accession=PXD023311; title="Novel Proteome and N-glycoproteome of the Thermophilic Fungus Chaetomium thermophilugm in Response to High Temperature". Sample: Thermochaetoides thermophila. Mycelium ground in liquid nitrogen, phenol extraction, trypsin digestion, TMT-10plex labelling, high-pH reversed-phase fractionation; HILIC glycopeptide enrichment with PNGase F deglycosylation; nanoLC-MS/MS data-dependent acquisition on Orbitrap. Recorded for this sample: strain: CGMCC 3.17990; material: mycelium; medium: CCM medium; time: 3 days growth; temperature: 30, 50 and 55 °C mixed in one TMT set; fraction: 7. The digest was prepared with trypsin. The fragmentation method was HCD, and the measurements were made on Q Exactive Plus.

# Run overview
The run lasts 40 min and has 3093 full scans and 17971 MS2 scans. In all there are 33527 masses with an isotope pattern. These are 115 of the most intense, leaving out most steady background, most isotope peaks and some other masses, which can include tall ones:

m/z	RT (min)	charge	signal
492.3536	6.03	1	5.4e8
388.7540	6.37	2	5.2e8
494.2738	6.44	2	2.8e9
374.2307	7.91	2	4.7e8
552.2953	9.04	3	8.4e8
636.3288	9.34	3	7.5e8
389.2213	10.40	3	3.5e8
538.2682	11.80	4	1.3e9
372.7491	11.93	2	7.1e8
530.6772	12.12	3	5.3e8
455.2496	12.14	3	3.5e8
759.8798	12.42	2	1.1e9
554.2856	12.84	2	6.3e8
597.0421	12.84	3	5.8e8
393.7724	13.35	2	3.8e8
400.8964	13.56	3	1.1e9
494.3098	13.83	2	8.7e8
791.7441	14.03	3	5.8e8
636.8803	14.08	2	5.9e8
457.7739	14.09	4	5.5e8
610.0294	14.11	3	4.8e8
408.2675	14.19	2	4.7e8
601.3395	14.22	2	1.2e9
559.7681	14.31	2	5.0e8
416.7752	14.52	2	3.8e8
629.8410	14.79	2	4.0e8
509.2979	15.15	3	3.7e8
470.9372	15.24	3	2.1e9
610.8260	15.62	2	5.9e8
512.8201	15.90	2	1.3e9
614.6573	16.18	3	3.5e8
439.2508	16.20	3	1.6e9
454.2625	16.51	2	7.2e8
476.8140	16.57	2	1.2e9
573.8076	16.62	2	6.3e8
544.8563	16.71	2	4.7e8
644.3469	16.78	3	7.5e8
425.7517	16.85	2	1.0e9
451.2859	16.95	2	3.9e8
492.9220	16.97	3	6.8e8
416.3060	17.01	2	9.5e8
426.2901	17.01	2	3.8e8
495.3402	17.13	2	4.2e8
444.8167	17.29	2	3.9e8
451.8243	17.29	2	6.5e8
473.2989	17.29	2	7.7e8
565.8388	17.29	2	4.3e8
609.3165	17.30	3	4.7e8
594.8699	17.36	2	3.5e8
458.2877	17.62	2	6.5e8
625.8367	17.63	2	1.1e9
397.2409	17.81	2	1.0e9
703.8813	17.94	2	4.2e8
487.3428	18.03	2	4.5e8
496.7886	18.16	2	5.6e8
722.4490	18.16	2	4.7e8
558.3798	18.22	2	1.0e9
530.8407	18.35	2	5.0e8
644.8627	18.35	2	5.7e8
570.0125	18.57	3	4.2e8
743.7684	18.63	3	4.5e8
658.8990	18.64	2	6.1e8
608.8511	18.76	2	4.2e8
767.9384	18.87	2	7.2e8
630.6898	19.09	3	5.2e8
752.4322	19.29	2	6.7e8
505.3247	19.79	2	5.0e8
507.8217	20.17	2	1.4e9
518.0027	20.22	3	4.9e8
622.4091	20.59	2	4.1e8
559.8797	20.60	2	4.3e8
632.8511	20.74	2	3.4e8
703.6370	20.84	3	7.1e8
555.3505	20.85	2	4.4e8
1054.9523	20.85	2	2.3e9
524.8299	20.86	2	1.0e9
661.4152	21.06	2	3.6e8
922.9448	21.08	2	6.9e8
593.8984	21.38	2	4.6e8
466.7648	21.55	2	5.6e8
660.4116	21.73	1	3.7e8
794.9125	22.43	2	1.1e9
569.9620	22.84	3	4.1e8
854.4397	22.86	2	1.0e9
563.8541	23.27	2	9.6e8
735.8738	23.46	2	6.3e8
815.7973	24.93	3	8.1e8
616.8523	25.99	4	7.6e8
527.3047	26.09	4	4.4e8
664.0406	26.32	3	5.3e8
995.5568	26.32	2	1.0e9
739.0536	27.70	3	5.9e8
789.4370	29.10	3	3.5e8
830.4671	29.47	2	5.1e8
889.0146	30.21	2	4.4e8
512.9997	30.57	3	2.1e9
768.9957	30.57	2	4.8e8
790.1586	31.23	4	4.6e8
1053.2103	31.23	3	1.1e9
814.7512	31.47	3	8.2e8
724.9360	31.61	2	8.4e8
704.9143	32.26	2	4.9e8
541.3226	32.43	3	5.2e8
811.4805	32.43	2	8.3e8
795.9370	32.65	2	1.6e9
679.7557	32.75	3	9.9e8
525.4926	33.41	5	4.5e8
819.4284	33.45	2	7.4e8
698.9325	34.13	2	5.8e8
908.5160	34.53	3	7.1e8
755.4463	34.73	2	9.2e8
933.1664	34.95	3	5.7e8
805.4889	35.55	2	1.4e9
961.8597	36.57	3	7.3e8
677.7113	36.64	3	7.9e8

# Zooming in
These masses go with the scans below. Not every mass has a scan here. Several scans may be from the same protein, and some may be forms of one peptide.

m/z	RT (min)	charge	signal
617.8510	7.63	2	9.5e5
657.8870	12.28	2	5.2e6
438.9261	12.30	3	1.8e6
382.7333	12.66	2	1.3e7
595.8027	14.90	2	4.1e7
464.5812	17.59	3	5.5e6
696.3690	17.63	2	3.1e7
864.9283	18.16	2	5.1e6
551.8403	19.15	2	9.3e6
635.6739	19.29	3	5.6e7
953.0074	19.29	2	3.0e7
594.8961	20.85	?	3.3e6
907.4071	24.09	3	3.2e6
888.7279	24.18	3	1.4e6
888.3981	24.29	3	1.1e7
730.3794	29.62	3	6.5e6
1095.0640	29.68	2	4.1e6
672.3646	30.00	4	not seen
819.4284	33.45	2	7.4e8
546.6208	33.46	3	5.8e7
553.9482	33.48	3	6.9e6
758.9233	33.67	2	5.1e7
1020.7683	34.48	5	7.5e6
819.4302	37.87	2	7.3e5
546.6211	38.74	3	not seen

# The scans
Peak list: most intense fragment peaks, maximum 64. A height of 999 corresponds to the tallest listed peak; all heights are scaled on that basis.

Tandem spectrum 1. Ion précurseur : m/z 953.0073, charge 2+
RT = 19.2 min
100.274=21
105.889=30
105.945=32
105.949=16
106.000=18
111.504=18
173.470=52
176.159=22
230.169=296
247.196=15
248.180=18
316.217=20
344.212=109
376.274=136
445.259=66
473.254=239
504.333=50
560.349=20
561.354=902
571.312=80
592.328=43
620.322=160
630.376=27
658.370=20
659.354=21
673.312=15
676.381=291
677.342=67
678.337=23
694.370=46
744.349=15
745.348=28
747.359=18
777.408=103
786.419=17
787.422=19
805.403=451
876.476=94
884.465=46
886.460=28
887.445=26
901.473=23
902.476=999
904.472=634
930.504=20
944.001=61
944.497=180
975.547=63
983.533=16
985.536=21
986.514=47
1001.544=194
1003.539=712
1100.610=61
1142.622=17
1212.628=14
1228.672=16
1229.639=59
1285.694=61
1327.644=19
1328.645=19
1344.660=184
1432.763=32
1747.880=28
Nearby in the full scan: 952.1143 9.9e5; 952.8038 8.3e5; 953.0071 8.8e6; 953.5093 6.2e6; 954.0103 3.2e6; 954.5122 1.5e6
Best candidate: (tmt)-NEFGQVVPEN(deam)GQK(tmt) (secure)
From: Beta-xylanase (CTHT_0050050, G0SBF1, Chaetomium thermophilum)
Peak annotations:
902.476: y_6
561.354: y_3
1003.539: b_7
904.472: b_6
805.403: b_5
230.169: whole tag
676.381: y_4
473.254: b_2
1001.544: y_7
1344.660: b_10
944.497: precursor-NH3^2+
620.322: b_3
376.274: y_1
344.212: b_1
777.408: a_5
876.476: a_6
677.342: b_4
445.259: a_2
975.547: a_7
944.001: precursor-H2O^2+
1285.694: y_10
1229.639: b_9
504.333: y_2
986.514: b_7-NH3
884.465: y_6-H2O
592.328: a_3
1432.763: y_11
886.460: b_6-H2O
887.445: b_6-NH3
985.536: b_7-H2O
659.354: y_4-NH3
658.370: y_4-H2O
316.217: a_1
1328.645: b_10-NH3 isotope
1327.644: b_10-NH3
1228.672: y_9
983.533: y_7-H2O

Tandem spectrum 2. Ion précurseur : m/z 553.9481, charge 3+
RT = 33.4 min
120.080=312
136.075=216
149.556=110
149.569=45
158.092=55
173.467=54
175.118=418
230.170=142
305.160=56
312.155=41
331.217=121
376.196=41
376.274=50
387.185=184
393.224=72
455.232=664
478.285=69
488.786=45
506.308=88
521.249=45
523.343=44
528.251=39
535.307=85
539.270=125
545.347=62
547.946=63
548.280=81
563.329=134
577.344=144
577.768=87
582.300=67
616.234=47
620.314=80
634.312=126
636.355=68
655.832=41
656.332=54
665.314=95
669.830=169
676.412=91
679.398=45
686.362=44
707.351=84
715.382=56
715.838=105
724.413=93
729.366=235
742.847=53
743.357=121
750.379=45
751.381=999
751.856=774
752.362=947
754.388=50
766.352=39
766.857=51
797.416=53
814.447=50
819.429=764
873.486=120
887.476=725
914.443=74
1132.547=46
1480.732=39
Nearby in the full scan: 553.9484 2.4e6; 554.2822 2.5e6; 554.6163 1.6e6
Best candidate: (tmt)-TFGTDYFAIAFR with a sodium ion in place of a proton (+21.982 Da); the site is not settled (probable)
From: Beta-xylanase (CTHT_0050050, G0SBF1, Chaetomium thermophilum)
Peak annotations:
887.476: y_7
175.118: y_1
120.080: Imm-F
136.075: Imm-Y
577.344: y_5
230.170: whole tag
331.217: b_1
665.314: y_11^2+
724.413: y_6
506.308: y_4
535.307: b_3
548.280: precursor-H2O^3+ isotope
393.224: y_3
478.285: b_2
636.355: b_4
547.946: precursor-H2O^3+
305.160: y_2-NH3
158.092: y_1-NH3
376.196: y_3-NH3

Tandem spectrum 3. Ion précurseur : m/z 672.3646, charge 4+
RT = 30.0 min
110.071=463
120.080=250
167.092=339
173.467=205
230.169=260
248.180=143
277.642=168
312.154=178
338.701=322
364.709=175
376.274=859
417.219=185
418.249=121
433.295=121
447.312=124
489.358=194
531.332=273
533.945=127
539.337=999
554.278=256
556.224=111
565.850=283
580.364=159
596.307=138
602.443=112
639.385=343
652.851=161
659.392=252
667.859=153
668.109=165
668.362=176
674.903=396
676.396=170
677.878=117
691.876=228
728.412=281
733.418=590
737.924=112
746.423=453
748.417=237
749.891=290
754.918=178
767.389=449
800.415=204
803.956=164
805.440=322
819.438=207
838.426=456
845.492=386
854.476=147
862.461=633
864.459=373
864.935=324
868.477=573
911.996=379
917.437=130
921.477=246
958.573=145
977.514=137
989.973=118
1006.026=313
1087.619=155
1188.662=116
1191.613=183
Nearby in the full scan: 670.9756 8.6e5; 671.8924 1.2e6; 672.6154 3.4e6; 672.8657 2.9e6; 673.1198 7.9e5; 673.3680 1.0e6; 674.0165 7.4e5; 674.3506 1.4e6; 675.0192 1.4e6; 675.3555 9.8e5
Best candidate: (tmt)-STLQSVIETH(cam)INNVMGHYK(tmt) (probable)
From: Beta-xylanase (CTHT_0050050, G0SBF1, Chaetomium thermophilum)
Peak annotations:
539.337: y_2
376.274: y_1
862.461: b_13^2+
733.418: y_4
110.071: Imm-H
746.423: b_5
845.492: b_6
911.996: b_14^2+
864.459: y_5
864.935: y_12^2+
338.701: y_3^2+
805.440: b_12^2+
1006.026: b_16^2+
749.891: y_10^2+
728.412: b_5-H2O
531.332: b_3
230.169: whole tag
659.392: b_4
921.477: y_13^2+
748.417: b_11^2+
691.876: b_10^2+
800.415: y_11^2+
1191.613: y_8
668.362: precursor-NH3^4+ isotope
676.396: y_3
668.109: precursor-NH3^4+
652.851: y_9^2+
1087.619: b_8
667.859: precursor-H2O^4+
958.573: b_7
596.307: y_8^2+
977.514: b_15^2+
533.945: y_11^3+
418.249: b_2
1188.662: b_9

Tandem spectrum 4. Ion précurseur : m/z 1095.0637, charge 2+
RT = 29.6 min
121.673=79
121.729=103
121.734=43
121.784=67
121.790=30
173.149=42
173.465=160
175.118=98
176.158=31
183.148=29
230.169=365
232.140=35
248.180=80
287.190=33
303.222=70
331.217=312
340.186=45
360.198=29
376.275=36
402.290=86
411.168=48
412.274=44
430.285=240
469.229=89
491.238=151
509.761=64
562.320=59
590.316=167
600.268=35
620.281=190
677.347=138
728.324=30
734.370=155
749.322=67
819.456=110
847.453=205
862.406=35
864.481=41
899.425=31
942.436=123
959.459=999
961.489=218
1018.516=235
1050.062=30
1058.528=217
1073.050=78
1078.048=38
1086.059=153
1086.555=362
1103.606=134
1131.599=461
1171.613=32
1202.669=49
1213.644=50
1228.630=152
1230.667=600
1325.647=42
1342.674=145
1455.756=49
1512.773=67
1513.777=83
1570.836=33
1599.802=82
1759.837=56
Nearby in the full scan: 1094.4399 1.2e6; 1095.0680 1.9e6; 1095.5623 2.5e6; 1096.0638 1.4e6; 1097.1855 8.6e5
Best candidate: (tmt)-TVC(cam)SGLNGLVPLEEMQGR (secure)
From: Putative tRNA-binding protein (CTHT_0035530, G0S6Y9, Chaetomium thermophilum)
Peak annotations:
959.459: y_8
1230.667: b_10
1131.599: b_9
230.169: whole tag
1086.555: precursor-NH3^2+
331.217: b_1
430.285: b_2
1018.516: b_8
961.489: b_7
1058.528: y_9
847.453: b_6
620.281: y_5
590.316: b_3
734.370: b_5
1086.059: precursor-H2O^2+
1228.630: y_11
491.238: y_4
1342.674: y_12
677.347: b_4
1103.606: a_9
942.436: y_8-NH3
819.456: a_6
175.118: y_1
469.229: int PLEE
402.290: a_2
1513.777: y_14 isotope
1599.802: y_15
303.222: a_1
749.322: y_6
1512.773: y_14
562.320: a_3
1759.837: y_16
1213.644: b_10-NH3
1202.669: a_10
1455.756: y_13
340.186: int PLE
412.274: b_2-H2O
1325.647: y_12-NH3
862.406: y_7
600.268: int PLEEM
232.140: y_2
1171.613: y_10
728.324: int PLEEMQ
360.198: y_3

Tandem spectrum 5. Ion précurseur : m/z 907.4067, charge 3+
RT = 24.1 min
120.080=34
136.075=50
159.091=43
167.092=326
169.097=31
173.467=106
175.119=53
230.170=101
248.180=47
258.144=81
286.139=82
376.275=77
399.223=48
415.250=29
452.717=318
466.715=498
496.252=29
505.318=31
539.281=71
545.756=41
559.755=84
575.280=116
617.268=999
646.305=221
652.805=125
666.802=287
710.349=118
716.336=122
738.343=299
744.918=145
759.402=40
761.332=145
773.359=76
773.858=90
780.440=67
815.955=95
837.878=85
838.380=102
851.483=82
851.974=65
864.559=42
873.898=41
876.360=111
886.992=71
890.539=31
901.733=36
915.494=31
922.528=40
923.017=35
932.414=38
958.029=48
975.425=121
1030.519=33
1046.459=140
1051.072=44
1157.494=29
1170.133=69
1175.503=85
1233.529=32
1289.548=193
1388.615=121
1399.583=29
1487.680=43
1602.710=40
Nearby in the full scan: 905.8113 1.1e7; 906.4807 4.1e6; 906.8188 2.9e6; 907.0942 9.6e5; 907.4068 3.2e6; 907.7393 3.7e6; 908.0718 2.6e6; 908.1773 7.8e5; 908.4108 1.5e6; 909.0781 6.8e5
Best candidate: (tmt)-GQC(cam)YH(cam)WDVVNEAVDDNGNWR (probable)
From: Beta-xylanase (CTHT_0050050, G0SBF1, Chaetomium thermophilum)
Peak annotations:
617.268: b_7^2+
466.715: b_5^2+
738.343: b_4
666.802: b_8^2+
646.305: y_5
1289.548: y_11
761.332: y_6
1046.459: y_9
716.336: b_9^2+
975.425: y_8
1388.615: y_12
710.349: a_4
575.280: b_3
876.360: y_7
838.380: b_11^2+ isotope
230.170: whole tag
773.858: b_10^2+ isotope
837.878: b_11^2+
1175.503: y_10
559.755: b_6^2+
286.139: int AVD
773.359: b_10^2+
175.119: y_1
136.075: Imm-Y
159.091: Imm-W
1487.680: y_13
1602.710: y_14
932.414: b_5
901.733: precursor-NH3^3+
1233.529: b_7
415.250: b_2
1157.494: y_10-H2O

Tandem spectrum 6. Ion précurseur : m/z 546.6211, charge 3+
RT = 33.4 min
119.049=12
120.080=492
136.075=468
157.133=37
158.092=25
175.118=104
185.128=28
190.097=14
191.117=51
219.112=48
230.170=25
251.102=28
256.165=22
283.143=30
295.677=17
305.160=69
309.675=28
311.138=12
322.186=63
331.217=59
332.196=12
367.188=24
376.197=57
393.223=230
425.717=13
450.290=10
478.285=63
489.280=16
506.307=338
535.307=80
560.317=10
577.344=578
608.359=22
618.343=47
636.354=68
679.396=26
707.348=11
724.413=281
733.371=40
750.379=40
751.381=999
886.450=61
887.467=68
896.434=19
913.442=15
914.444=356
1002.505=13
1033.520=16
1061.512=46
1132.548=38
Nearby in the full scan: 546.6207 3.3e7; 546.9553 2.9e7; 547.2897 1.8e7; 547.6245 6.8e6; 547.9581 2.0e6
Against scan 2, the neutral mass is about 21.98 Da lighter. The peaks in common include that scan's b_3, b_4, y_1, y_3, y_4, y_5, y_6 and y_7.
Best candidate: (tmt)-TFGTDYFAIAFR (secure)
From: Beta-xylanase (CTHT_0050050, G0SBF1, Chaetomium thermophilum)
Peak annotations:
751.381: b_5
577.344: y_5
120.080: Imm-F
136.075: Imm-Y
914.444: b_6
506.307: y_4
724.413: y_6
393.223: y_3
175.118: y_1
535.307: b_3
305.160: y_2-NH3
636.354: b_4
887.467: y_7
478.285: b_2
322.186: y_2
886.450: a_6
331.217: b_1
376.197: y_3-NH3
191.117: int FA-CO
219.112: int FA
618.343: b_4-H2O
1061.512: b_7
733.371: b_5-H2O
1132.548: b_8
157.133: int AI-CO
283.143: int YF-CO
185.128: int AI
230.170: whole tag
158.092: y_1-NH3
256.165: int AIA
608.359: a_4
896.434: b_6-H2O
1033.520: a_7
489.280: y_4-NH3
1002.505: y_8
332.196: int FAI
311.138: int YF
450.290: a_2
560.317: y_5-NH3

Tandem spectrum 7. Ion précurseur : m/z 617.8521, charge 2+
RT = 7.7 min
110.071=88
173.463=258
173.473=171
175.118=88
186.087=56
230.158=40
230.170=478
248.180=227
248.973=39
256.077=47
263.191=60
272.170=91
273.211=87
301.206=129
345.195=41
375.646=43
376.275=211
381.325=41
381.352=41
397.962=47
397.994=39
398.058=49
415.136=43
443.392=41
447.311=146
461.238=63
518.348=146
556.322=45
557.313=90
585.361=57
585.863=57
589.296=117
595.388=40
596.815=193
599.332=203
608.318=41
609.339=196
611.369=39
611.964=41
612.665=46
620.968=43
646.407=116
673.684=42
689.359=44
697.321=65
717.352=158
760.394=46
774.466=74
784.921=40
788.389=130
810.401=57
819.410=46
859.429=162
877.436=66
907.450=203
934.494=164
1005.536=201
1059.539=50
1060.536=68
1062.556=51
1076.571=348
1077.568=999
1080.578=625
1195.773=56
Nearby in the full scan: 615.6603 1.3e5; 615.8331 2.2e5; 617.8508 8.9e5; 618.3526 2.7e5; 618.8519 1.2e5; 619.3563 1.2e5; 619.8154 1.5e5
Best candidate: (tmt)-AC(cam)QQAAK(tmt) (secure)
From: CHCH domain-containing protein (CTHT_0013090, G0S1C3, Chaetomium thermophilum)
Peak annotations:
230.170: whole tag
376.275: y_1
609.339: precursor-NH3^2+
934.494: y_6
859.429: b_6
717.352: b_4
518.348: y_3
447.311: y_2
788.389: b_5
301.206: b_1
589.296: b_3
646.407: y_4
273.211: a_1
774.466: y_5
461.238: b_2
760.394: a_5
689.359: a_4

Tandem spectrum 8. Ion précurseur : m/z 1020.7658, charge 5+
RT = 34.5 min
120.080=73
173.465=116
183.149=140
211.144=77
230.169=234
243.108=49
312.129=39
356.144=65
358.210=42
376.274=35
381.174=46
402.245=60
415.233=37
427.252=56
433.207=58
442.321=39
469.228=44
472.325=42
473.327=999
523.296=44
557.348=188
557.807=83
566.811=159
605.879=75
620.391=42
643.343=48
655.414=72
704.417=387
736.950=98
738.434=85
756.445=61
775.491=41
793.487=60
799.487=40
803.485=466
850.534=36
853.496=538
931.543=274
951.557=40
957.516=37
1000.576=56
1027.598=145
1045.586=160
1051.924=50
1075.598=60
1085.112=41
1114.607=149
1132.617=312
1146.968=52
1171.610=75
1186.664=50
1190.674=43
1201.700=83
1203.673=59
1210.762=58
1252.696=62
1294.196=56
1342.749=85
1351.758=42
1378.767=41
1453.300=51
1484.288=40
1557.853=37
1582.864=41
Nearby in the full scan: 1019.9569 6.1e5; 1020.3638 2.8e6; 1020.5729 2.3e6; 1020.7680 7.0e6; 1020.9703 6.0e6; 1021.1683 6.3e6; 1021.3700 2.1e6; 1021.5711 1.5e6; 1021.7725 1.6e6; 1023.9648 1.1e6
Best candidate: (tmt)-LVDFVQNSPIFGLDVADADK(tmt)VQVDPEEILYVK(tmt)PPADPK(tmt) selected as M+2 (favoured); (tmt)-LVDFVQNSPIFGLDVADADK(tmt)VQ(deam)VDPEEILYVK(tmt)PPADPK(tmt) selected as M+1 (outside chance)
The 1 Da shift has two readings: isotope or deamidation.
From: Putative tRNA-binding protein (CTHT_0035530, G0S6Y9, Chaetomium thermophilum)
Peak annotations, assuming the first:
473.327: y_2
853.496: y_6
803.485: b_5
704.417: b_4
1132.617: b_8
931.543: b_6
230.169: whole tag
557.348: b_3
1045.586: b_7
1114.607: b_8-H2O
1027.598: y_14^2+
183.149: int PI-CO
736.950: y_9^2+
1342.749: b_10
738.434: y_5-H2O
211.144: int PI
605.879: y_7^2+
120.080: Imm-F
655.414: y_8^2+
356.144: int PEE
1252.696: y_28^3+
756.445: y_5
793.487: y_10^2+
1075.598: y_23^3+
1203.673: y_27^3+
433.207: int FGLD
1210.762: y_7
427.252: y_6^2+
1146.968: y_25^3+
1051.924: y_22^3+
243.108: int QN
643.343: int PIFGLD
381.174: int PPAD
469.228: int PEEI
358.210: int PIF
1085.112: y_15^2+
775.491: a_5
951.557: y_19^3+
442.321: b_2
415.233: int PIFG
376.274: y_1

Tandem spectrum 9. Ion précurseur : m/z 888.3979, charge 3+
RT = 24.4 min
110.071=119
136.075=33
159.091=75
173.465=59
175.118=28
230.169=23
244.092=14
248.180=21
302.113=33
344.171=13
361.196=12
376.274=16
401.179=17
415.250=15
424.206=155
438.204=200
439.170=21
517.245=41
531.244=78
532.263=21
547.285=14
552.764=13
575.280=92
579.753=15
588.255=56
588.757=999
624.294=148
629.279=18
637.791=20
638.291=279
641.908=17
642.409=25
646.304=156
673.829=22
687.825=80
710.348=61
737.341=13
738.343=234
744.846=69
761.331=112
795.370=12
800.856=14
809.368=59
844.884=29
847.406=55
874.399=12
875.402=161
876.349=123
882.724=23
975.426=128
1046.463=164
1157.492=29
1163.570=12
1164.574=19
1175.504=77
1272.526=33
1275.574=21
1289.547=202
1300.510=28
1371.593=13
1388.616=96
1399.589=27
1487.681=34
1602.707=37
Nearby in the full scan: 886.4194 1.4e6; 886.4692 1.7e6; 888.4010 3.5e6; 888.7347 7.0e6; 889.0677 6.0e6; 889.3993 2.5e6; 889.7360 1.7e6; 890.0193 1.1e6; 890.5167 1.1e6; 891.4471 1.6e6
Compared with scan 5, this peptide measures about 57.03 Da lighter. Recurring here: that scan's y_7, y_8, y_9, y_10, y_11, y_12, y_13 and y_14. Shifted by that mass, divided by the ion's charge: that scan's b_5 to 875.402, b_5^2+ to 438.204, b_6^2+ to 531.244, b_7^2+ to 588.757, b_8^2+ to 638.291.
Best candidate: (tmt)-GQC(cam)YHWDVVNEAVDDNGNWR (secure)
From: Beta-xylanase (CTHT_0050050, G0SBF1, Chaetomium thermophilum)
Peak annotations:
588.757: b_7^2+
638.291: b_8^2+
738.343: b_4
1289.547: y_11
438.204: b_5^2+
1046.463: y_9
875.402: b_5
646.304: y_5
975.426: y_8
876.349: y_7
110.071: Imm-H
761.331: y_6
1388.616: y_12
575.280: b_3
687.825: b_9^2+
531.244: b_6^2+
1175.504: y_10
159.091: Imm-W
744.846: b_10^2+
710.348: a_4
809.368: b_11^2+
588.255: y_10^2+
847.406: a_5
1602.707: y_14
1487.681: y_13
1272.526: y_11-NH3
302.113: int WD
136.075: Imm-Y
844.884: b_12^2+
1157.492: y_10-H2O
175.118: y_1
230.169: whole tag
882.724: precursor-NH3^3+
439.170: int HWD
532.263: y_4
1275.574: b_8
629.279: y_5-NH3
401.179: int WDV
415.250: b_2
579.753: b_7-H2O^2+
244.092: int NE
547.285: a_3
800.856: b_11-NH3^2+
1371.593: y_12-NH3
344.171: y_2-NH3
361.196: y_2

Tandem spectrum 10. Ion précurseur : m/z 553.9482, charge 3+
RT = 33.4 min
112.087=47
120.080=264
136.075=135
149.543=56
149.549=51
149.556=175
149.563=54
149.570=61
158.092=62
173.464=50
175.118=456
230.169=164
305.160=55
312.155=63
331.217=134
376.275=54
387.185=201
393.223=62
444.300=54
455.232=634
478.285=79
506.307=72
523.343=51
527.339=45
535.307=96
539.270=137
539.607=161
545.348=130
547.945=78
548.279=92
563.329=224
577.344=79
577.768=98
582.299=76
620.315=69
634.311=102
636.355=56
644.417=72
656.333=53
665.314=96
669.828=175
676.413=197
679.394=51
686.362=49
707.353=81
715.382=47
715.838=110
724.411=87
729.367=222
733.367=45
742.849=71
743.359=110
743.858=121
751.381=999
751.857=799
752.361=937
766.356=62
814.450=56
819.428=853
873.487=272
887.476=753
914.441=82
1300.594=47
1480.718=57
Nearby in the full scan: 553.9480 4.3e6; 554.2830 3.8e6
The same precursor as scan 2 and at about the same time. The peaks in common include that scan's b_4, y_1, y_3, y_4, y_5, y_6, y_7 and y_11^2+.
Best candidate: (tmt)-TFGTDYFAIAFR + a sodium ion in place of a proton (+21.982 Da) (site open) (probable)
From: Beta-xylanase (CTHT_0050050, G0SBF1, Chaetomium thermophilum)
Peak annotations:
887.476: y_7
175.118: y_1
120.080: Imm-F
230.169: whole tag
136.075: Imm-Y
331.217: b_1
535.307: b_3
665.314: y_11^2+
548.279: precursor-H2O^3+ isotope
724.411: y_6
478.285: b_2
577.344: y_5
547.945: precursor-H2O^3+
506.307: y_4
158.092: y_1-NH3
393.223: y_3
636.355: b_4
305.160: y_2-NH3
112.087: Imm-R-NH3

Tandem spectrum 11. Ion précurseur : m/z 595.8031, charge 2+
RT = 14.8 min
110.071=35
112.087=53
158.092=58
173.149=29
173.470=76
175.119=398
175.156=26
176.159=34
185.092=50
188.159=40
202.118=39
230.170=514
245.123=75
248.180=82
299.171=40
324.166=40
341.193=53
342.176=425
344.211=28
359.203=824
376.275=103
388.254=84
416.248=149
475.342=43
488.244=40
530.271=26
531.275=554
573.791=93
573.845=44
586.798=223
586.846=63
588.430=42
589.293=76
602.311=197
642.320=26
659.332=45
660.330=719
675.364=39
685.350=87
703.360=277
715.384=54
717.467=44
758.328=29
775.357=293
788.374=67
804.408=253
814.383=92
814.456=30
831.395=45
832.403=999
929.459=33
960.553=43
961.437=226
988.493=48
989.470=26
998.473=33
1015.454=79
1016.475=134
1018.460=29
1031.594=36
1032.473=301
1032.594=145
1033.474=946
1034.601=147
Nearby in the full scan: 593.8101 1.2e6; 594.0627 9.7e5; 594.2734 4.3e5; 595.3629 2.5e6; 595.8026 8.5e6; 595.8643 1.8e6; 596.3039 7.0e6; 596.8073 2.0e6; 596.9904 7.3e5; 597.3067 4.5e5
Best candidate: (tmt)-WDATEPSR (secure)
From: Beta-xylanase (CTHT_0050050, G0SBF1, Chaetomium thermophilum)
Peak annotations:
832.403: b_5
359.203: y_3
660.330: y_6
531.275: b_2
230.170: whole tag
342.176: y_3-NH3
175.119: y_1
775.357: y_7
703.360: b_4
804.408: a_5
586.798: precursor-H2O^2+
602.311: b_3
416.248: b_1
685.350: b_4-H2O
388.254: a_1
589.293: y_5
245.123: y_2-NH3
158.092: y_1-NH3
112.087: Imm-R-NH3
341.193: y_3-H2O
185.092: int PS
488.244: y_4
675.364: a_4
929.459: b_6
998.473: b_7-H2O
758.328: y_7-NH3
642.320: y_6-H2O

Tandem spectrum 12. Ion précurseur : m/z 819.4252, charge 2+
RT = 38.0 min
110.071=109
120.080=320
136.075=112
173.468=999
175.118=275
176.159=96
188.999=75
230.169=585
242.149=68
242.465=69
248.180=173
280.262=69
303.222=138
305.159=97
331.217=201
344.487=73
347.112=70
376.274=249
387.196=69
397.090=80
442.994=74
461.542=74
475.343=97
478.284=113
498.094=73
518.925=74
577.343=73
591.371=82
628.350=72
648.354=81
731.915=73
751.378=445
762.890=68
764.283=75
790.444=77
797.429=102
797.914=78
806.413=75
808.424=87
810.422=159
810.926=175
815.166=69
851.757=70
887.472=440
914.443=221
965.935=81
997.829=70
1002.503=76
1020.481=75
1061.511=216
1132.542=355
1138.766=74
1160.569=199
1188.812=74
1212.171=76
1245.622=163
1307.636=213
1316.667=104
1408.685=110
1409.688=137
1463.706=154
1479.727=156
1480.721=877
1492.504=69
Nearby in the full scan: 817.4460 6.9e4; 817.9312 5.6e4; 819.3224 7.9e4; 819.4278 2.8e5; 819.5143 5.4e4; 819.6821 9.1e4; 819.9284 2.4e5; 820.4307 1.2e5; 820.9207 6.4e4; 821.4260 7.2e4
Same neutral mass as scan 6, at another charge, but 5 min later. Shared peaks include scan 6's b_5, b_6, b_7, b_8, y_1, y_5, y_7 and y_8.
Best candidate: (tmt)-TFGTDYFAIAFR (secure)
From: Beta-xylanase (CTHT_0050050, G0SBF1, Chaetomium thermophilum)
Peak annotations:
230.169: whole tag
751.378: b_5
887.472: y_7
1132.542: b_8
120.080: Imm-F
175.118: y_1
914.443: b_6
1061.511: b_7
1307.636: y_11
331.217: b_1
1160.569: y_10
810.926: precursor-H2O^2+ isotope
1245.622: b_9
810.422: precursor-H2O^2+
303.222: a_1
478.284: b_2
136.075: Imm-Y
1316.667: b_10
305.159: y_2-NH3
1002.503: y_8
577.343: y_5

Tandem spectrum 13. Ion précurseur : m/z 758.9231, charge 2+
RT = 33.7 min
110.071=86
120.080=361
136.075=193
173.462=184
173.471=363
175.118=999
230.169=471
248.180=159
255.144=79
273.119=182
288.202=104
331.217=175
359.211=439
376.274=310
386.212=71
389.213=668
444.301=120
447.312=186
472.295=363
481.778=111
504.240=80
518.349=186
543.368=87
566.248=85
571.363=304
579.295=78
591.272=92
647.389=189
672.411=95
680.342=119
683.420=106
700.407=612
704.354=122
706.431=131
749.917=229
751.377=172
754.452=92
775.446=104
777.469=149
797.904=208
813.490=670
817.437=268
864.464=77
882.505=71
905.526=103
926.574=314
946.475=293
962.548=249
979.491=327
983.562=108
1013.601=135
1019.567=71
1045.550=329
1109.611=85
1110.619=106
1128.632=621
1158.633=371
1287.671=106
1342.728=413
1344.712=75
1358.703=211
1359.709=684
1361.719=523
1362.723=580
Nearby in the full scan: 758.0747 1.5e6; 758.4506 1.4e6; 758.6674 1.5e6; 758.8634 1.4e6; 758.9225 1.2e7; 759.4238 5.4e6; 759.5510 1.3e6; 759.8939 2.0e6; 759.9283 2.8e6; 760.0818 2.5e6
Best candidate: (tmt)-ELVELLSDVDR (secure)
From: ENTH domain-containing protein (CTHT_0055380, G0SBZ9, Chaetomium thermophilum)
Peak annotations:
175.118: y_1
813.490: b_5
389.213: y_3
1128.632: b_8
700.407: b_4
230.169: whole tag
359.211: b_1
1342.728: b_10
1158.633: y_10
472.295: b_2
1045.550: y_9
926.574: b_6
571.363: b_3
946.475: y_8
817.437: y_7
749.917: precursor-H2O^2+
273.119: y_2-NH3
331.217: a_1
1013.601: b_7
704.354: y_6
444.301: a_2
1110.619: b_8-H2O
672.411: a_4
591.272: y_5
543.368: a_3
504.240: y_4
Further peaks fit a co-eluting peptide: (tmt)-IISYAQGFMLM(ox)QEAAK(tmt) (3+, m/z 759.07): y_1 376.274, y_2 447.312, y_3 518.349, y_4 647.389, b_4 706.431, y_5 775.446, b_5 777.469, b_6 905.526, b_7 962.548, b_8 1109.611

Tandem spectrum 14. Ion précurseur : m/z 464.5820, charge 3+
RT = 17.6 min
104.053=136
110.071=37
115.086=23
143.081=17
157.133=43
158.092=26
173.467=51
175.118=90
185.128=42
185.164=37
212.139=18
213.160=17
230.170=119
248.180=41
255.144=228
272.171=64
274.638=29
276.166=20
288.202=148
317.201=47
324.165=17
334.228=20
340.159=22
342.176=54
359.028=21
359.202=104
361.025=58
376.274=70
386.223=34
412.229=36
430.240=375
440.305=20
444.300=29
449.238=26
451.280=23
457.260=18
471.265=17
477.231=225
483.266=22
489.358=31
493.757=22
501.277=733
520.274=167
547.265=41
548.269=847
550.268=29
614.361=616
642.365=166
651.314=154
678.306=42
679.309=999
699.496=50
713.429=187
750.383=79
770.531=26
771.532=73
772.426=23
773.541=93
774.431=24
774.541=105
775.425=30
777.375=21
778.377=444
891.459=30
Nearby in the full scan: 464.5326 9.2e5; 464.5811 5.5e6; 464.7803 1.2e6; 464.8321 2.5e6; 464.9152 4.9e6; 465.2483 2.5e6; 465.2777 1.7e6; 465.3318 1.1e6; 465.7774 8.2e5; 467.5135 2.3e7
Best candidate: (tmt)-SC(cam)AMVLAASPR (secure)
From: Putative tRNA-binding protein (CTHT_0035530, G0S6Y9, Chaetomium thermophilum)
Peak annotations:
679.309: b_4
548.269: b_3
501.277: y_5
614.361: y_6
778.377: b_5
430.240: y_4
255.144: y_2-NH3
477.231: b_2
713.429: y_7
520.274: a_3
651.314: a_4
104.053: Imm-M
230.170: whole tag
359.202: y_3
175.118: y_1
750.383: a_5
272.171: y_2
342.176: y_3-NH3
317.201: b_1
157.133: int LA-CO
185.128: int LA
185.164: int VL-CO
412.229: y_4-H2O
891.459: b_6
449.238: a_2
158.092: y_1-NH3
115.086: int AA-CO
483.266: y_5-H2O
143.081: int AA
213.160: int VL

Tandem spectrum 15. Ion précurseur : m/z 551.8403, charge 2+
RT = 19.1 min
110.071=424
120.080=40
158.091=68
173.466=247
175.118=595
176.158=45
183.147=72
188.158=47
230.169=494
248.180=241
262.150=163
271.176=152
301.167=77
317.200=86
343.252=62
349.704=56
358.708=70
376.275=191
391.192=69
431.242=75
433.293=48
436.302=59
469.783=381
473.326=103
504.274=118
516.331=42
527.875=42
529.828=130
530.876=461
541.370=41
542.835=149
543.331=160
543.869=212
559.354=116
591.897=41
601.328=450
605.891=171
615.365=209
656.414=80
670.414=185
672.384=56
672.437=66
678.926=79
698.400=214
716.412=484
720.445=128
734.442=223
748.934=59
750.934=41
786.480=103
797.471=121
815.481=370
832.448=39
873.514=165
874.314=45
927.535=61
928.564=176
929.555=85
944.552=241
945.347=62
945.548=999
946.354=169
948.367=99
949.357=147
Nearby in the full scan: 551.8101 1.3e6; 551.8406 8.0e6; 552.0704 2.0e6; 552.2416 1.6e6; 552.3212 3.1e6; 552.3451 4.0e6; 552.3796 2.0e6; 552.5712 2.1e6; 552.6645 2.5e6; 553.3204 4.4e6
Best candidate: (tmt)-SNLATVLR (secure)
From: Beta-xylanase (CTHT_0050050, G0SBF1, Chaetomium thermophilum)
Peak annotations:
175.118: y_1
230.169: whole tag
716.412: b_5
815.481: b_6
698.400: b_5-H2O
615.365: b_4
928.564: b_7
543.331: precursor-NH3^2+
271.176: y_2-NH3
542.835: precursor-H2O^2+
797.471: b_6-H2O
559.354: y_5
786.480: y_7
317.200: b_1
431.242: b_2
158.091: y_1-NH3
672.437: y_6
516.331: a_3

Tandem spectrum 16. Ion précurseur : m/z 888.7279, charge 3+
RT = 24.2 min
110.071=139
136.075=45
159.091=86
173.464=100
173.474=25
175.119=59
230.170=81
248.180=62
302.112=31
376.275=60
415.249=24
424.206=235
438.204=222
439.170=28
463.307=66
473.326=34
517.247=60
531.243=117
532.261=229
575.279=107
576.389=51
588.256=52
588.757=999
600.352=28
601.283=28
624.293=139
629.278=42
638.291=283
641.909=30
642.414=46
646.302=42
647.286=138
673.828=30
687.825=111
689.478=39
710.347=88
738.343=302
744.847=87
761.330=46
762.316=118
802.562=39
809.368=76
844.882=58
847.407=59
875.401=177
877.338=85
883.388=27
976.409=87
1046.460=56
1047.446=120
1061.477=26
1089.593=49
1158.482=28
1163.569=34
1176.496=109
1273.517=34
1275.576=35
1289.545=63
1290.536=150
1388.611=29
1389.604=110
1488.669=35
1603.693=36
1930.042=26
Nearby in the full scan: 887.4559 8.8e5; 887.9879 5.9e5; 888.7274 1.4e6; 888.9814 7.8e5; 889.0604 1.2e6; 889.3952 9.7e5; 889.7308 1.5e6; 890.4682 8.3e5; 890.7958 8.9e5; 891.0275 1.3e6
Against scan 9, the neutral mass is about 0.99 Da heavier. Recurring here: that scan's b_8, b_8^2+, b_9^2+, b_10^2+, b_11^2+, b_12^2+, y_1 and y_4. Moved by the same mass: that scan's y_5 to 647.286, y_6 to 762.316, y_7 to 877.338, y_8 to 976.409, y_9 to 1047.446.
Best candidate: (tmt)-GQC(cam)YHWDVVNEAVDDN(deam)GNWR (probable)
From: Beta-xylanase (CTHT_0050050, G0SBF1, Chaetomium thermophilum)
Peak annotations:
588.757: b_7^2+
738.343: b_4
638.291: b_8^2+
532.261: y_4
438.204: b_5^2+
875.401: b_5
1290.536: y_11
110.071: Imm-H
647.286: y_5
1047.446: y_9
762.316: y_6
531.243: b_6^2+
687.825: b_9^2+
1389.604: y_12
1176.496: b_7
575.279: b_3
710.347: a_4
744.847: b_10^2+
976.409: y_8
159.091: Imm-W
877.338: y_7
230.170: whole tag
809.368: b_11^2+
847.407: a_5
175.119: y_1
844.882: b_12^2+
136.075: Imm-Y
1603.693: y_14
1275.576: b_8
302.112: int WD
439.170: y_7^2+
1061.477: b_6
415.249: b_2

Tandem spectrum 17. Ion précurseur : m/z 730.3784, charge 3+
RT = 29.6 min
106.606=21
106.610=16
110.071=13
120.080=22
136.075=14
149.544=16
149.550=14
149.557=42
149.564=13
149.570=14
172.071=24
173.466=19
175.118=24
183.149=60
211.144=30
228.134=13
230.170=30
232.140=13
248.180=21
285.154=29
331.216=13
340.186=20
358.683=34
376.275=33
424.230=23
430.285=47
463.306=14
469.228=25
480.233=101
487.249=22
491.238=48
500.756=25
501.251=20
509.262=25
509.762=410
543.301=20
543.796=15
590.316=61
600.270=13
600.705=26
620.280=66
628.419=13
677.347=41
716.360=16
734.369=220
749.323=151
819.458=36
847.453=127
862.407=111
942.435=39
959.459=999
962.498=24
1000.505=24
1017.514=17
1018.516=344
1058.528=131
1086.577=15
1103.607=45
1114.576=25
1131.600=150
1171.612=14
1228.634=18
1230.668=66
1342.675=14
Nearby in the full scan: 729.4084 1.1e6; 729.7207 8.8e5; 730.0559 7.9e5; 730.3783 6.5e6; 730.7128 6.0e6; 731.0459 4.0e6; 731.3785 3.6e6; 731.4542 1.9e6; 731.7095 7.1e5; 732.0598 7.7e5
Same neutral mass as scan 4, in a different charge state and at about the same time. Shared peaks include scan 4's y_5, y_6, y_7, y_8, y_9, y_10, y_11 and y_12.
Best candidate: (tmt)-TVC(cam)SGLNGLVPLEEMQGR (secure)
From: Putative tRNA-binding protein (CTHT_0035530, G0S6Y9, Chaetomium thermophilum)
Peak annotations:
959.459: y_8
1018.516: b_8
734.369: b_5
749.323: y_6
1131.600: b_9
1058.528: y_9
847.453: b_6
862.407: y_7
480.233: y_8^2+
1230.668: b_10
620.280: y_5
590.316: b_3
183.149: int PL-CO
491.238: y_4
430.285: b_2
1103.607: a_9
677.347: b_4
942.435: y_8-NH3
819.458: a_6
211.144: int PL
230.170: whole tag
285.154: int GLN
469.228: int PLEE
1114.576: b_9-NH3
172.071: int NG
175.118: y_1
1000.505: b_8-H2O
340.186: int PLE
1228.634: y_11
716.360: b_5-H2O
1171.612: y_10
1342.675: y_12
600.270: int PLEEM
232.140: y_2
228.134: int LN
331.216: b_1

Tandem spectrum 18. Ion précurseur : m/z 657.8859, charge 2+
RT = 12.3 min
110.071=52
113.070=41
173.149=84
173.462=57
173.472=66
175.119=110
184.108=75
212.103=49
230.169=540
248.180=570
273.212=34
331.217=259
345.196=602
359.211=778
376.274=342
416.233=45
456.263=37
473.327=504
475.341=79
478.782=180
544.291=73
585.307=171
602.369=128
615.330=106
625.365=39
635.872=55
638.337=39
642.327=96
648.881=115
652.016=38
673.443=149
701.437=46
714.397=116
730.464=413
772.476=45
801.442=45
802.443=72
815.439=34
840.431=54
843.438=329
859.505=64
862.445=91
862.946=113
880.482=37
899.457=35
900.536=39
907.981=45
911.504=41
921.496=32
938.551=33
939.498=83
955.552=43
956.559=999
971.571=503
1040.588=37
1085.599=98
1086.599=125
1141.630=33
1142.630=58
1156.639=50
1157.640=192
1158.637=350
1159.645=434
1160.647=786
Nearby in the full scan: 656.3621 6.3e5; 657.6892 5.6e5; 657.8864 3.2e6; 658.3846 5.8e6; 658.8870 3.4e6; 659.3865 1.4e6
Best candidate: (tmt)-NAGAAVEPK(tmt) (probable)
From: Putative tRNA-binding protein (CTHT_0035530, G0S6Y9, Chaetomium thermophilum)
Peak annotations:
230.169: whole tag
473.327: y_2
971.571: y_8
376.274: y_1
602.369: y_3
648.881: precursor-H2O^2+
939.498: b_8
701.437: y_4
772.476: y_5
900.536: y_7
921.496: b_8-H2O

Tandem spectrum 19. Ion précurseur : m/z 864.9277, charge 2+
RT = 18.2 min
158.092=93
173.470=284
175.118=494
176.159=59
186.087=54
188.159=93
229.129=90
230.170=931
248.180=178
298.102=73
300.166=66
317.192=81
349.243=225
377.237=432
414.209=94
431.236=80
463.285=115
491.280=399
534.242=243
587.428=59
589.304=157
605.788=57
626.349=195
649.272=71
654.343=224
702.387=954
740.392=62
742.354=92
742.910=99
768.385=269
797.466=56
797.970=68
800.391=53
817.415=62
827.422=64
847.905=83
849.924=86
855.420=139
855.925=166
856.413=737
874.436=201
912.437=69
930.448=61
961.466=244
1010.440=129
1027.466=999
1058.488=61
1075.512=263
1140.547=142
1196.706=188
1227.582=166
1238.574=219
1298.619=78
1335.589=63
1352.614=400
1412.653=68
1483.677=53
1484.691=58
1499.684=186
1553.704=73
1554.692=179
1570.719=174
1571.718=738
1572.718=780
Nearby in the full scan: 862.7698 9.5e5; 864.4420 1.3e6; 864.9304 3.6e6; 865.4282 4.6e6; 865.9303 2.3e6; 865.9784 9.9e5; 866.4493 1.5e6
Best candidate: (tmt)-FNYNSGDISANAAR (secure)
From: Beta-xylanase (CTHT_0050050, G0SBF1, Chaetomium thermophilum)
Peak annotations:
1027.466: b_7
702.387: y_7
230.170: whole tag
856.413: precursor-NH3^2+
175.118: y_1
377.237: b_1
1352.614: y_13
491.280: b_2
768.385: b_4
1075.512: y_11
961.466: y_10
349.243: a_1
654.343: b_3
1238.574: y_12
874.436: y_9
626.349: a_3
855.925: precursor-H2O^2+
1227.582: b_9
589.304: y_6
1140.547: b_8
855.420: b_5
1010.440: b_7-NH3
463.285: a_2
414.209: y_4-NH3
158.092: y_1-NH3
229.129: y_2-NH3
317.192: y_3
431.236: y_4
1298.619: b_10
912.437: b_6
1412.653: b_11
300.166: y_3-NH3
827.422: a_5
1335.589: y_13-NH3
817.415: y_8
740.392: a_4
1058.488: y_11-NH3
186.087: int AN
800.391: y_8-NH3

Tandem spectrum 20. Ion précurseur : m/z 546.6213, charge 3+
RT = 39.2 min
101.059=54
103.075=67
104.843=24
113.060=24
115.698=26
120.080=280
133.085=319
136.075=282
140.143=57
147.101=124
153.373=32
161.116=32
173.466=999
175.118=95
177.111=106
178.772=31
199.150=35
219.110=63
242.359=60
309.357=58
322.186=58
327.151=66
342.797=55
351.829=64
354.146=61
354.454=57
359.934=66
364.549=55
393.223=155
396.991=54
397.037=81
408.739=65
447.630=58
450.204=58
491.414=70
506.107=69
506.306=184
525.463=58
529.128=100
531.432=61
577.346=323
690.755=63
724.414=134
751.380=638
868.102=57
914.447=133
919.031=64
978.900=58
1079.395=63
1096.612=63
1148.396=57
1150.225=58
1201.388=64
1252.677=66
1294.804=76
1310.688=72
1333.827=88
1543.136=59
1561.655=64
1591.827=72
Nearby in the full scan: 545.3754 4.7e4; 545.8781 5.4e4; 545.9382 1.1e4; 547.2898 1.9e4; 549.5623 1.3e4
The same precursor as scan 6, but 6 min later. Recurring here: scan 6's b_5, b_6, y_1, y_2, y_3, y_4, y_5 and y_6.
Best candidate: (tmt)-TFGTDYFAIAFR (secure)
From: Beta-xylanase (CTHT_0050050, G0SBF1, Chaetomium thermophilum)
Peak annotations:
751.380: b_5
577.346: y_5
136.075: Imm-Y
120.080: Imm-F
506.306: y_4
393.223: y_3
724.414: y_6
914.447: b_6
175.118: y_1
322.186: y_2

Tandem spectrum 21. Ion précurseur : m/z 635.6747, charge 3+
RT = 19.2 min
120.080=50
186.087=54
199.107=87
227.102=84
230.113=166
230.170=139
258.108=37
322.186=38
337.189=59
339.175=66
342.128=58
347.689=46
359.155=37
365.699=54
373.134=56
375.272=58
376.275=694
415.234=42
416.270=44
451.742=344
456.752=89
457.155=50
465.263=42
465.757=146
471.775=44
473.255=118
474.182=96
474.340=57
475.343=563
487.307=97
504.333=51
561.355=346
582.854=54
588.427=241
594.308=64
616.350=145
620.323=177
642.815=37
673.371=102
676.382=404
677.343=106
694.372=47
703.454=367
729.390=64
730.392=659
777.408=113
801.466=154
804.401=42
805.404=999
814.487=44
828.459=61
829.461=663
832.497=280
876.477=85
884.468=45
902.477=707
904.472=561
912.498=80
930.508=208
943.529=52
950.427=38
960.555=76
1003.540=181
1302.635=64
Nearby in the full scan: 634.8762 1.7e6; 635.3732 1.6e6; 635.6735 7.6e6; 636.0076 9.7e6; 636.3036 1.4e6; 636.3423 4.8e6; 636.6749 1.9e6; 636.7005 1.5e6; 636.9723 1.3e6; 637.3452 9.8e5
The same neutral mass as scan 1, at another charge and at about the same time. Shared peaks include that scan's b_5, b_6, b_7, y_1, y_2, y_3, y_4 and y_6.
Best candidate: (tmt)-NEFGQVVPEN(deam)GQK(tmt) (secure)
From: Beta-xylanase (CTHT_0050050, G0SBF1, Chaetomium thermophilum)
Peak annotations:
805.404: b_5
902.477: y_6
376.275: y_1
904.472: b_6
676.382: y_4
561.355: y_3
451.742: y_6^2+
1003.540: b_7
620.323: b_3
230.170: whole tag
473.255: b_2
777.408: a_5
677.343: b_4
487.307: y_2-NH3
199.107: int PE-CO
876.477: a_6
227.102: int PE
342.128: int PEN(deam)
186.087: int GQ
504.333: y_2
120.080: Imm-F
884.468: y_6-H2O

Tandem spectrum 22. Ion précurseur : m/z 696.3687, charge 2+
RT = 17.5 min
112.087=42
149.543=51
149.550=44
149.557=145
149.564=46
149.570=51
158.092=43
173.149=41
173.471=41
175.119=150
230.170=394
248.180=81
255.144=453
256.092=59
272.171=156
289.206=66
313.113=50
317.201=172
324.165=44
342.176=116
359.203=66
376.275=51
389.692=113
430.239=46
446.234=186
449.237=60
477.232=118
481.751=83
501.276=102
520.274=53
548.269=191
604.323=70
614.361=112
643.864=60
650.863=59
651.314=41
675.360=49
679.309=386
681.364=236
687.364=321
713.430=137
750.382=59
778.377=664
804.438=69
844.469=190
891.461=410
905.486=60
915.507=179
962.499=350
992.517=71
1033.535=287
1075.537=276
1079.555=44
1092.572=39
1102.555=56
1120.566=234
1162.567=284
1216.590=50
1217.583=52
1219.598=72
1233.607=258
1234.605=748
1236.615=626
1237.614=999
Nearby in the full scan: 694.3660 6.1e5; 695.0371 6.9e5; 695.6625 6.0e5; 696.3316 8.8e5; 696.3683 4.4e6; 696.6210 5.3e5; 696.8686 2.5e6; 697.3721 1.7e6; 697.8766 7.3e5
Same neutral mass as scan 14, in a different charge state and at about the same time. The peaks in common include that scan's b_6, y_1, y_2, y_3, y_4, y_5, y_6 and y_7.
Best candidate: (tmt)-SC(cam)AMVLAASPR (secure)
From: Putative tRNA-binding protein (CTHT_0035530, G0S6Y9, Chaetomium thermophilum)
Peak annotations:
778.377: b_5
255.144: y_2-NH3
891.461: b_6
230.170: whole tag
679.309: b_4
962.499: b_7
687.364: precursor-H2O^2+
1033.535: b_8
1075.537: y_10
1120.566: b_9
548.269: b_3
844.469: y_8
915.507: y_9
317.201: b_1
272.171: y_2
175.119: y_1
713.430: y_7
477.232: b_2
342.176: y_3-NH3
614.361: y_6
501.276: y_5
359.203: y_3
289.206: a_1
449.237: a_2
750.382: a_5
1102.555: b_9-H2O
520.274: a_3
430.239: y_4
158.092: y_1-NH3
112.087: Imm-R-NH3
651.314: a_4
1092.572: a_9

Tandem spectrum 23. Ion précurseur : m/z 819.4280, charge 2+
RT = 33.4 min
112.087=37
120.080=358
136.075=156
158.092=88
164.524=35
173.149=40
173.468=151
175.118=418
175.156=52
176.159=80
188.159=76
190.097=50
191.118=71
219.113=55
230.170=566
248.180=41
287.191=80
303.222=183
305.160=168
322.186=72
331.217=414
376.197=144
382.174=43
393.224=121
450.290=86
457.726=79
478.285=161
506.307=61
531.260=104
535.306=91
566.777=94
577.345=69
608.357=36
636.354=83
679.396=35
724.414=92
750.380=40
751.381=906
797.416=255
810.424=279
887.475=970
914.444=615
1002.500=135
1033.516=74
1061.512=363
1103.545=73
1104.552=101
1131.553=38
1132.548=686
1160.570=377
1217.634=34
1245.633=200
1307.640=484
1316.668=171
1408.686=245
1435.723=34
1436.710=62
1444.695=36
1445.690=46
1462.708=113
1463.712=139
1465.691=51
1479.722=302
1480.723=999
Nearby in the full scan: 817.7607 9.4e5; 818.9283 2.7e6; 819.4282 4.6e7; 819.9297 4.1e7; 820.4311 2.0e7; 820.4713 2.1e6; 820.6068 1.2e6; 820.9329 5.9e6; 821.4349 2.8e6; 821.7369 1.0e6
The same neutral mass as scan 6, at another charge and at about the same time. The peaks in common include that scan's y_1, y_2, y_3, y_4, y_5, y_6, y_7 and y_8.
Best candidate: (tmt)-TFGTDYFAIAFR (secure)
From: Beta-xylanase (CTHT_0050050, G0SBF1, Chaetomium thermophilum)
Peak annotations:
887.475: y_7
751.381: b_5
1132.548: b_8
914.444: b_6
230.170: whole tag
1307.640: y_11
175.118: y_1
331.217: b_1
1160.570: y_10
1061.512: b_7
120.080: Imm-F
810.424: precursor-H2O^2+
1245.633: b_9
303.222: a_1
1316.668: b_10
305.160: y_2-NH3
478.285: b_2
136.075: Imm-Y
376.197: y_3-NH3
1002.500: y_8
393.224: y_3
1104.552: a_8
724.414: y_6
535.306: b_3
158.092: y_1-NH3
450.290: a_2
636.354: b_4
1033.516: a_7
1103.545: y_9
322.186: y_2
191.118: int FA-CO
577.345: y_5
506.307: y_4
219.113: int FA
382.174: int YFA
112.087: Imm-R-NH3
608.357: a_4
1217.634: a_9

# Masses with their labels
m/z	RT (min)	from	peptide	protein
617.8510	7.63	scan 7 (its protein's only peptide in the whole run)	(tmt)-AC(cam)QQAAK(tmt)	CHCH domain-containing protein (G0S1C3) (rests on one peptide)
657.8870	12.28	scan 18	(tmt)-NAGAAVEPK(tmt)	Putative tRNA-binding protein (G0S6Y9)
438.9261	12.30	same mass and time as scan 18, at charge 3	(tmt)-NAGAAVEPK(tmt)	Putative tRNA-binding protein (G0S6Y9)
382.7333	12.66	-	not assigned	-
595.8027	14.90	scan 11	(tmt)-WDATEPSR	Beta-xylanase (G0SBF1)
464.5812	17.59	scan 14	(tmt)-SC(cam)AMVLAASPR	Putative tRNA-binding protein (G0S6Y9)
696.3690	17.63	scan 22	(tmt)-SC(cam)AMVLAASPR	Putative tRNA-binding protein (G0S6Y9)
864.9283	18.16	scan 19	(tmt)-FNYNSGDISANAAR	Beta-xylanase (G0SBF1)
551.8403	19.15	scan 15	(tmt)-SNLATVLR	Beta-xylanase (G0SBF1)
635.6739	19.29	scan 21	(tmt)-NEFGQVVPEN(deam)GQK(tmt)	Beta-xylanase (G0SBF1)
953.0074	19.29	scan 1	(tmt)-NEFGQVVPEN(deam)GQK(tmt)	Beta-xylanase (G0SBF1)
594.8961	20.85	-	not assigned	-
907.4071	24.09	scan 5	(tmt)-GQC(cam)YH(cam)WDVVNEAVDDNGNWR	Beta-xylanase (G0SBF1)
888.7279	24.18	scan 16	(tmt)-GQC(cam)YHWDVVNEAVDDN(deam)GNWR	Beta-xylanase (G0SBF1)
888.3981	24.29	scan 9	(tmt)-GQC(cam)YHWDVVNEAVDDNGNWR	Beta-xylanase (G0SBF1)
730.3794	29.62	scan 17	(tmt)-TVC(cam)SGLNGLVPLEEMQGR	Putative tRNA-binding protein (G0S6Y9)
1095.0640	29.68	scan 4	(tmt)-TVC(cam)SGLNGLVPLEEMQGR	Putative tRNA-binding protein (G0S6Y9)
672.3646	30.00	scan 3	(tmt)-STLQSVIETH(cam)INNVMGHYK(tmt)	Beta-xylanase (G0SBF1)
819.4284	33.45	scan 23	(tmt)-TFGTDYFAIAFR	Beta-xylanase (G0SBF1)
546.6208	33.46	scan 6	(tmt)-TFGTDYFAIAFR	Beta-xylanase (G0SBF1)
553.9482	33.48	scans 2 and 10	(tmt)-TFGTDYFAIAFR and a sodium ion in place of a proton (+21.982 Da), position not fixed by the fragments	Beta-xylanase (G0SBF1)
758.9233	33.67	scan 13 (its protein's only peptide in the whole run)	(tmt)-ELVELLSDVDR	ENTH domain-containing protein (G0SBZ9) (rests on one peptide)
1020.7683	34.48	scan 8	(tmt)-LVDFVQNSPIFGLDVADADK(tmt)VQVDPEEILYVK(tmt)PPADPK(tmt) selected as M+2 (uncertain)	Putative tRNA-binding protein (G0S6Y9)
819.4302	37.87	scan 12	(tmt)-TFGTDYFAIAFR	Beta-xylanase (G0SBF1)
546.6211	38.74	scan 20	(tmt)-TFGTDYFAIAFR	Beta-xylanase (G0SBF1)

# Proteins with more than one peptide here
- Scans 1, 2, 3, 5, 6, 9, 10, 11, 12, 15, 16, 19, 20, 21 and 23: 7 peptides of Beta-xylanase (CTHT_0050050, G0SBF1, Chaetomium thermophilum). These scans cover residues 56-76, 79-92, 121-159, 166-177 and 237-244 of its 628 residues.
- Scans 4, 8, 14, 17, 18 and 22: 4 peptides of Putative tRNA-binding protein (CTHT_0035530, G0S6Y9, Chaetomium thermophilum). These scans cover residues 89-126, 162-170, 261-278 and 296-306 of its 406 residues.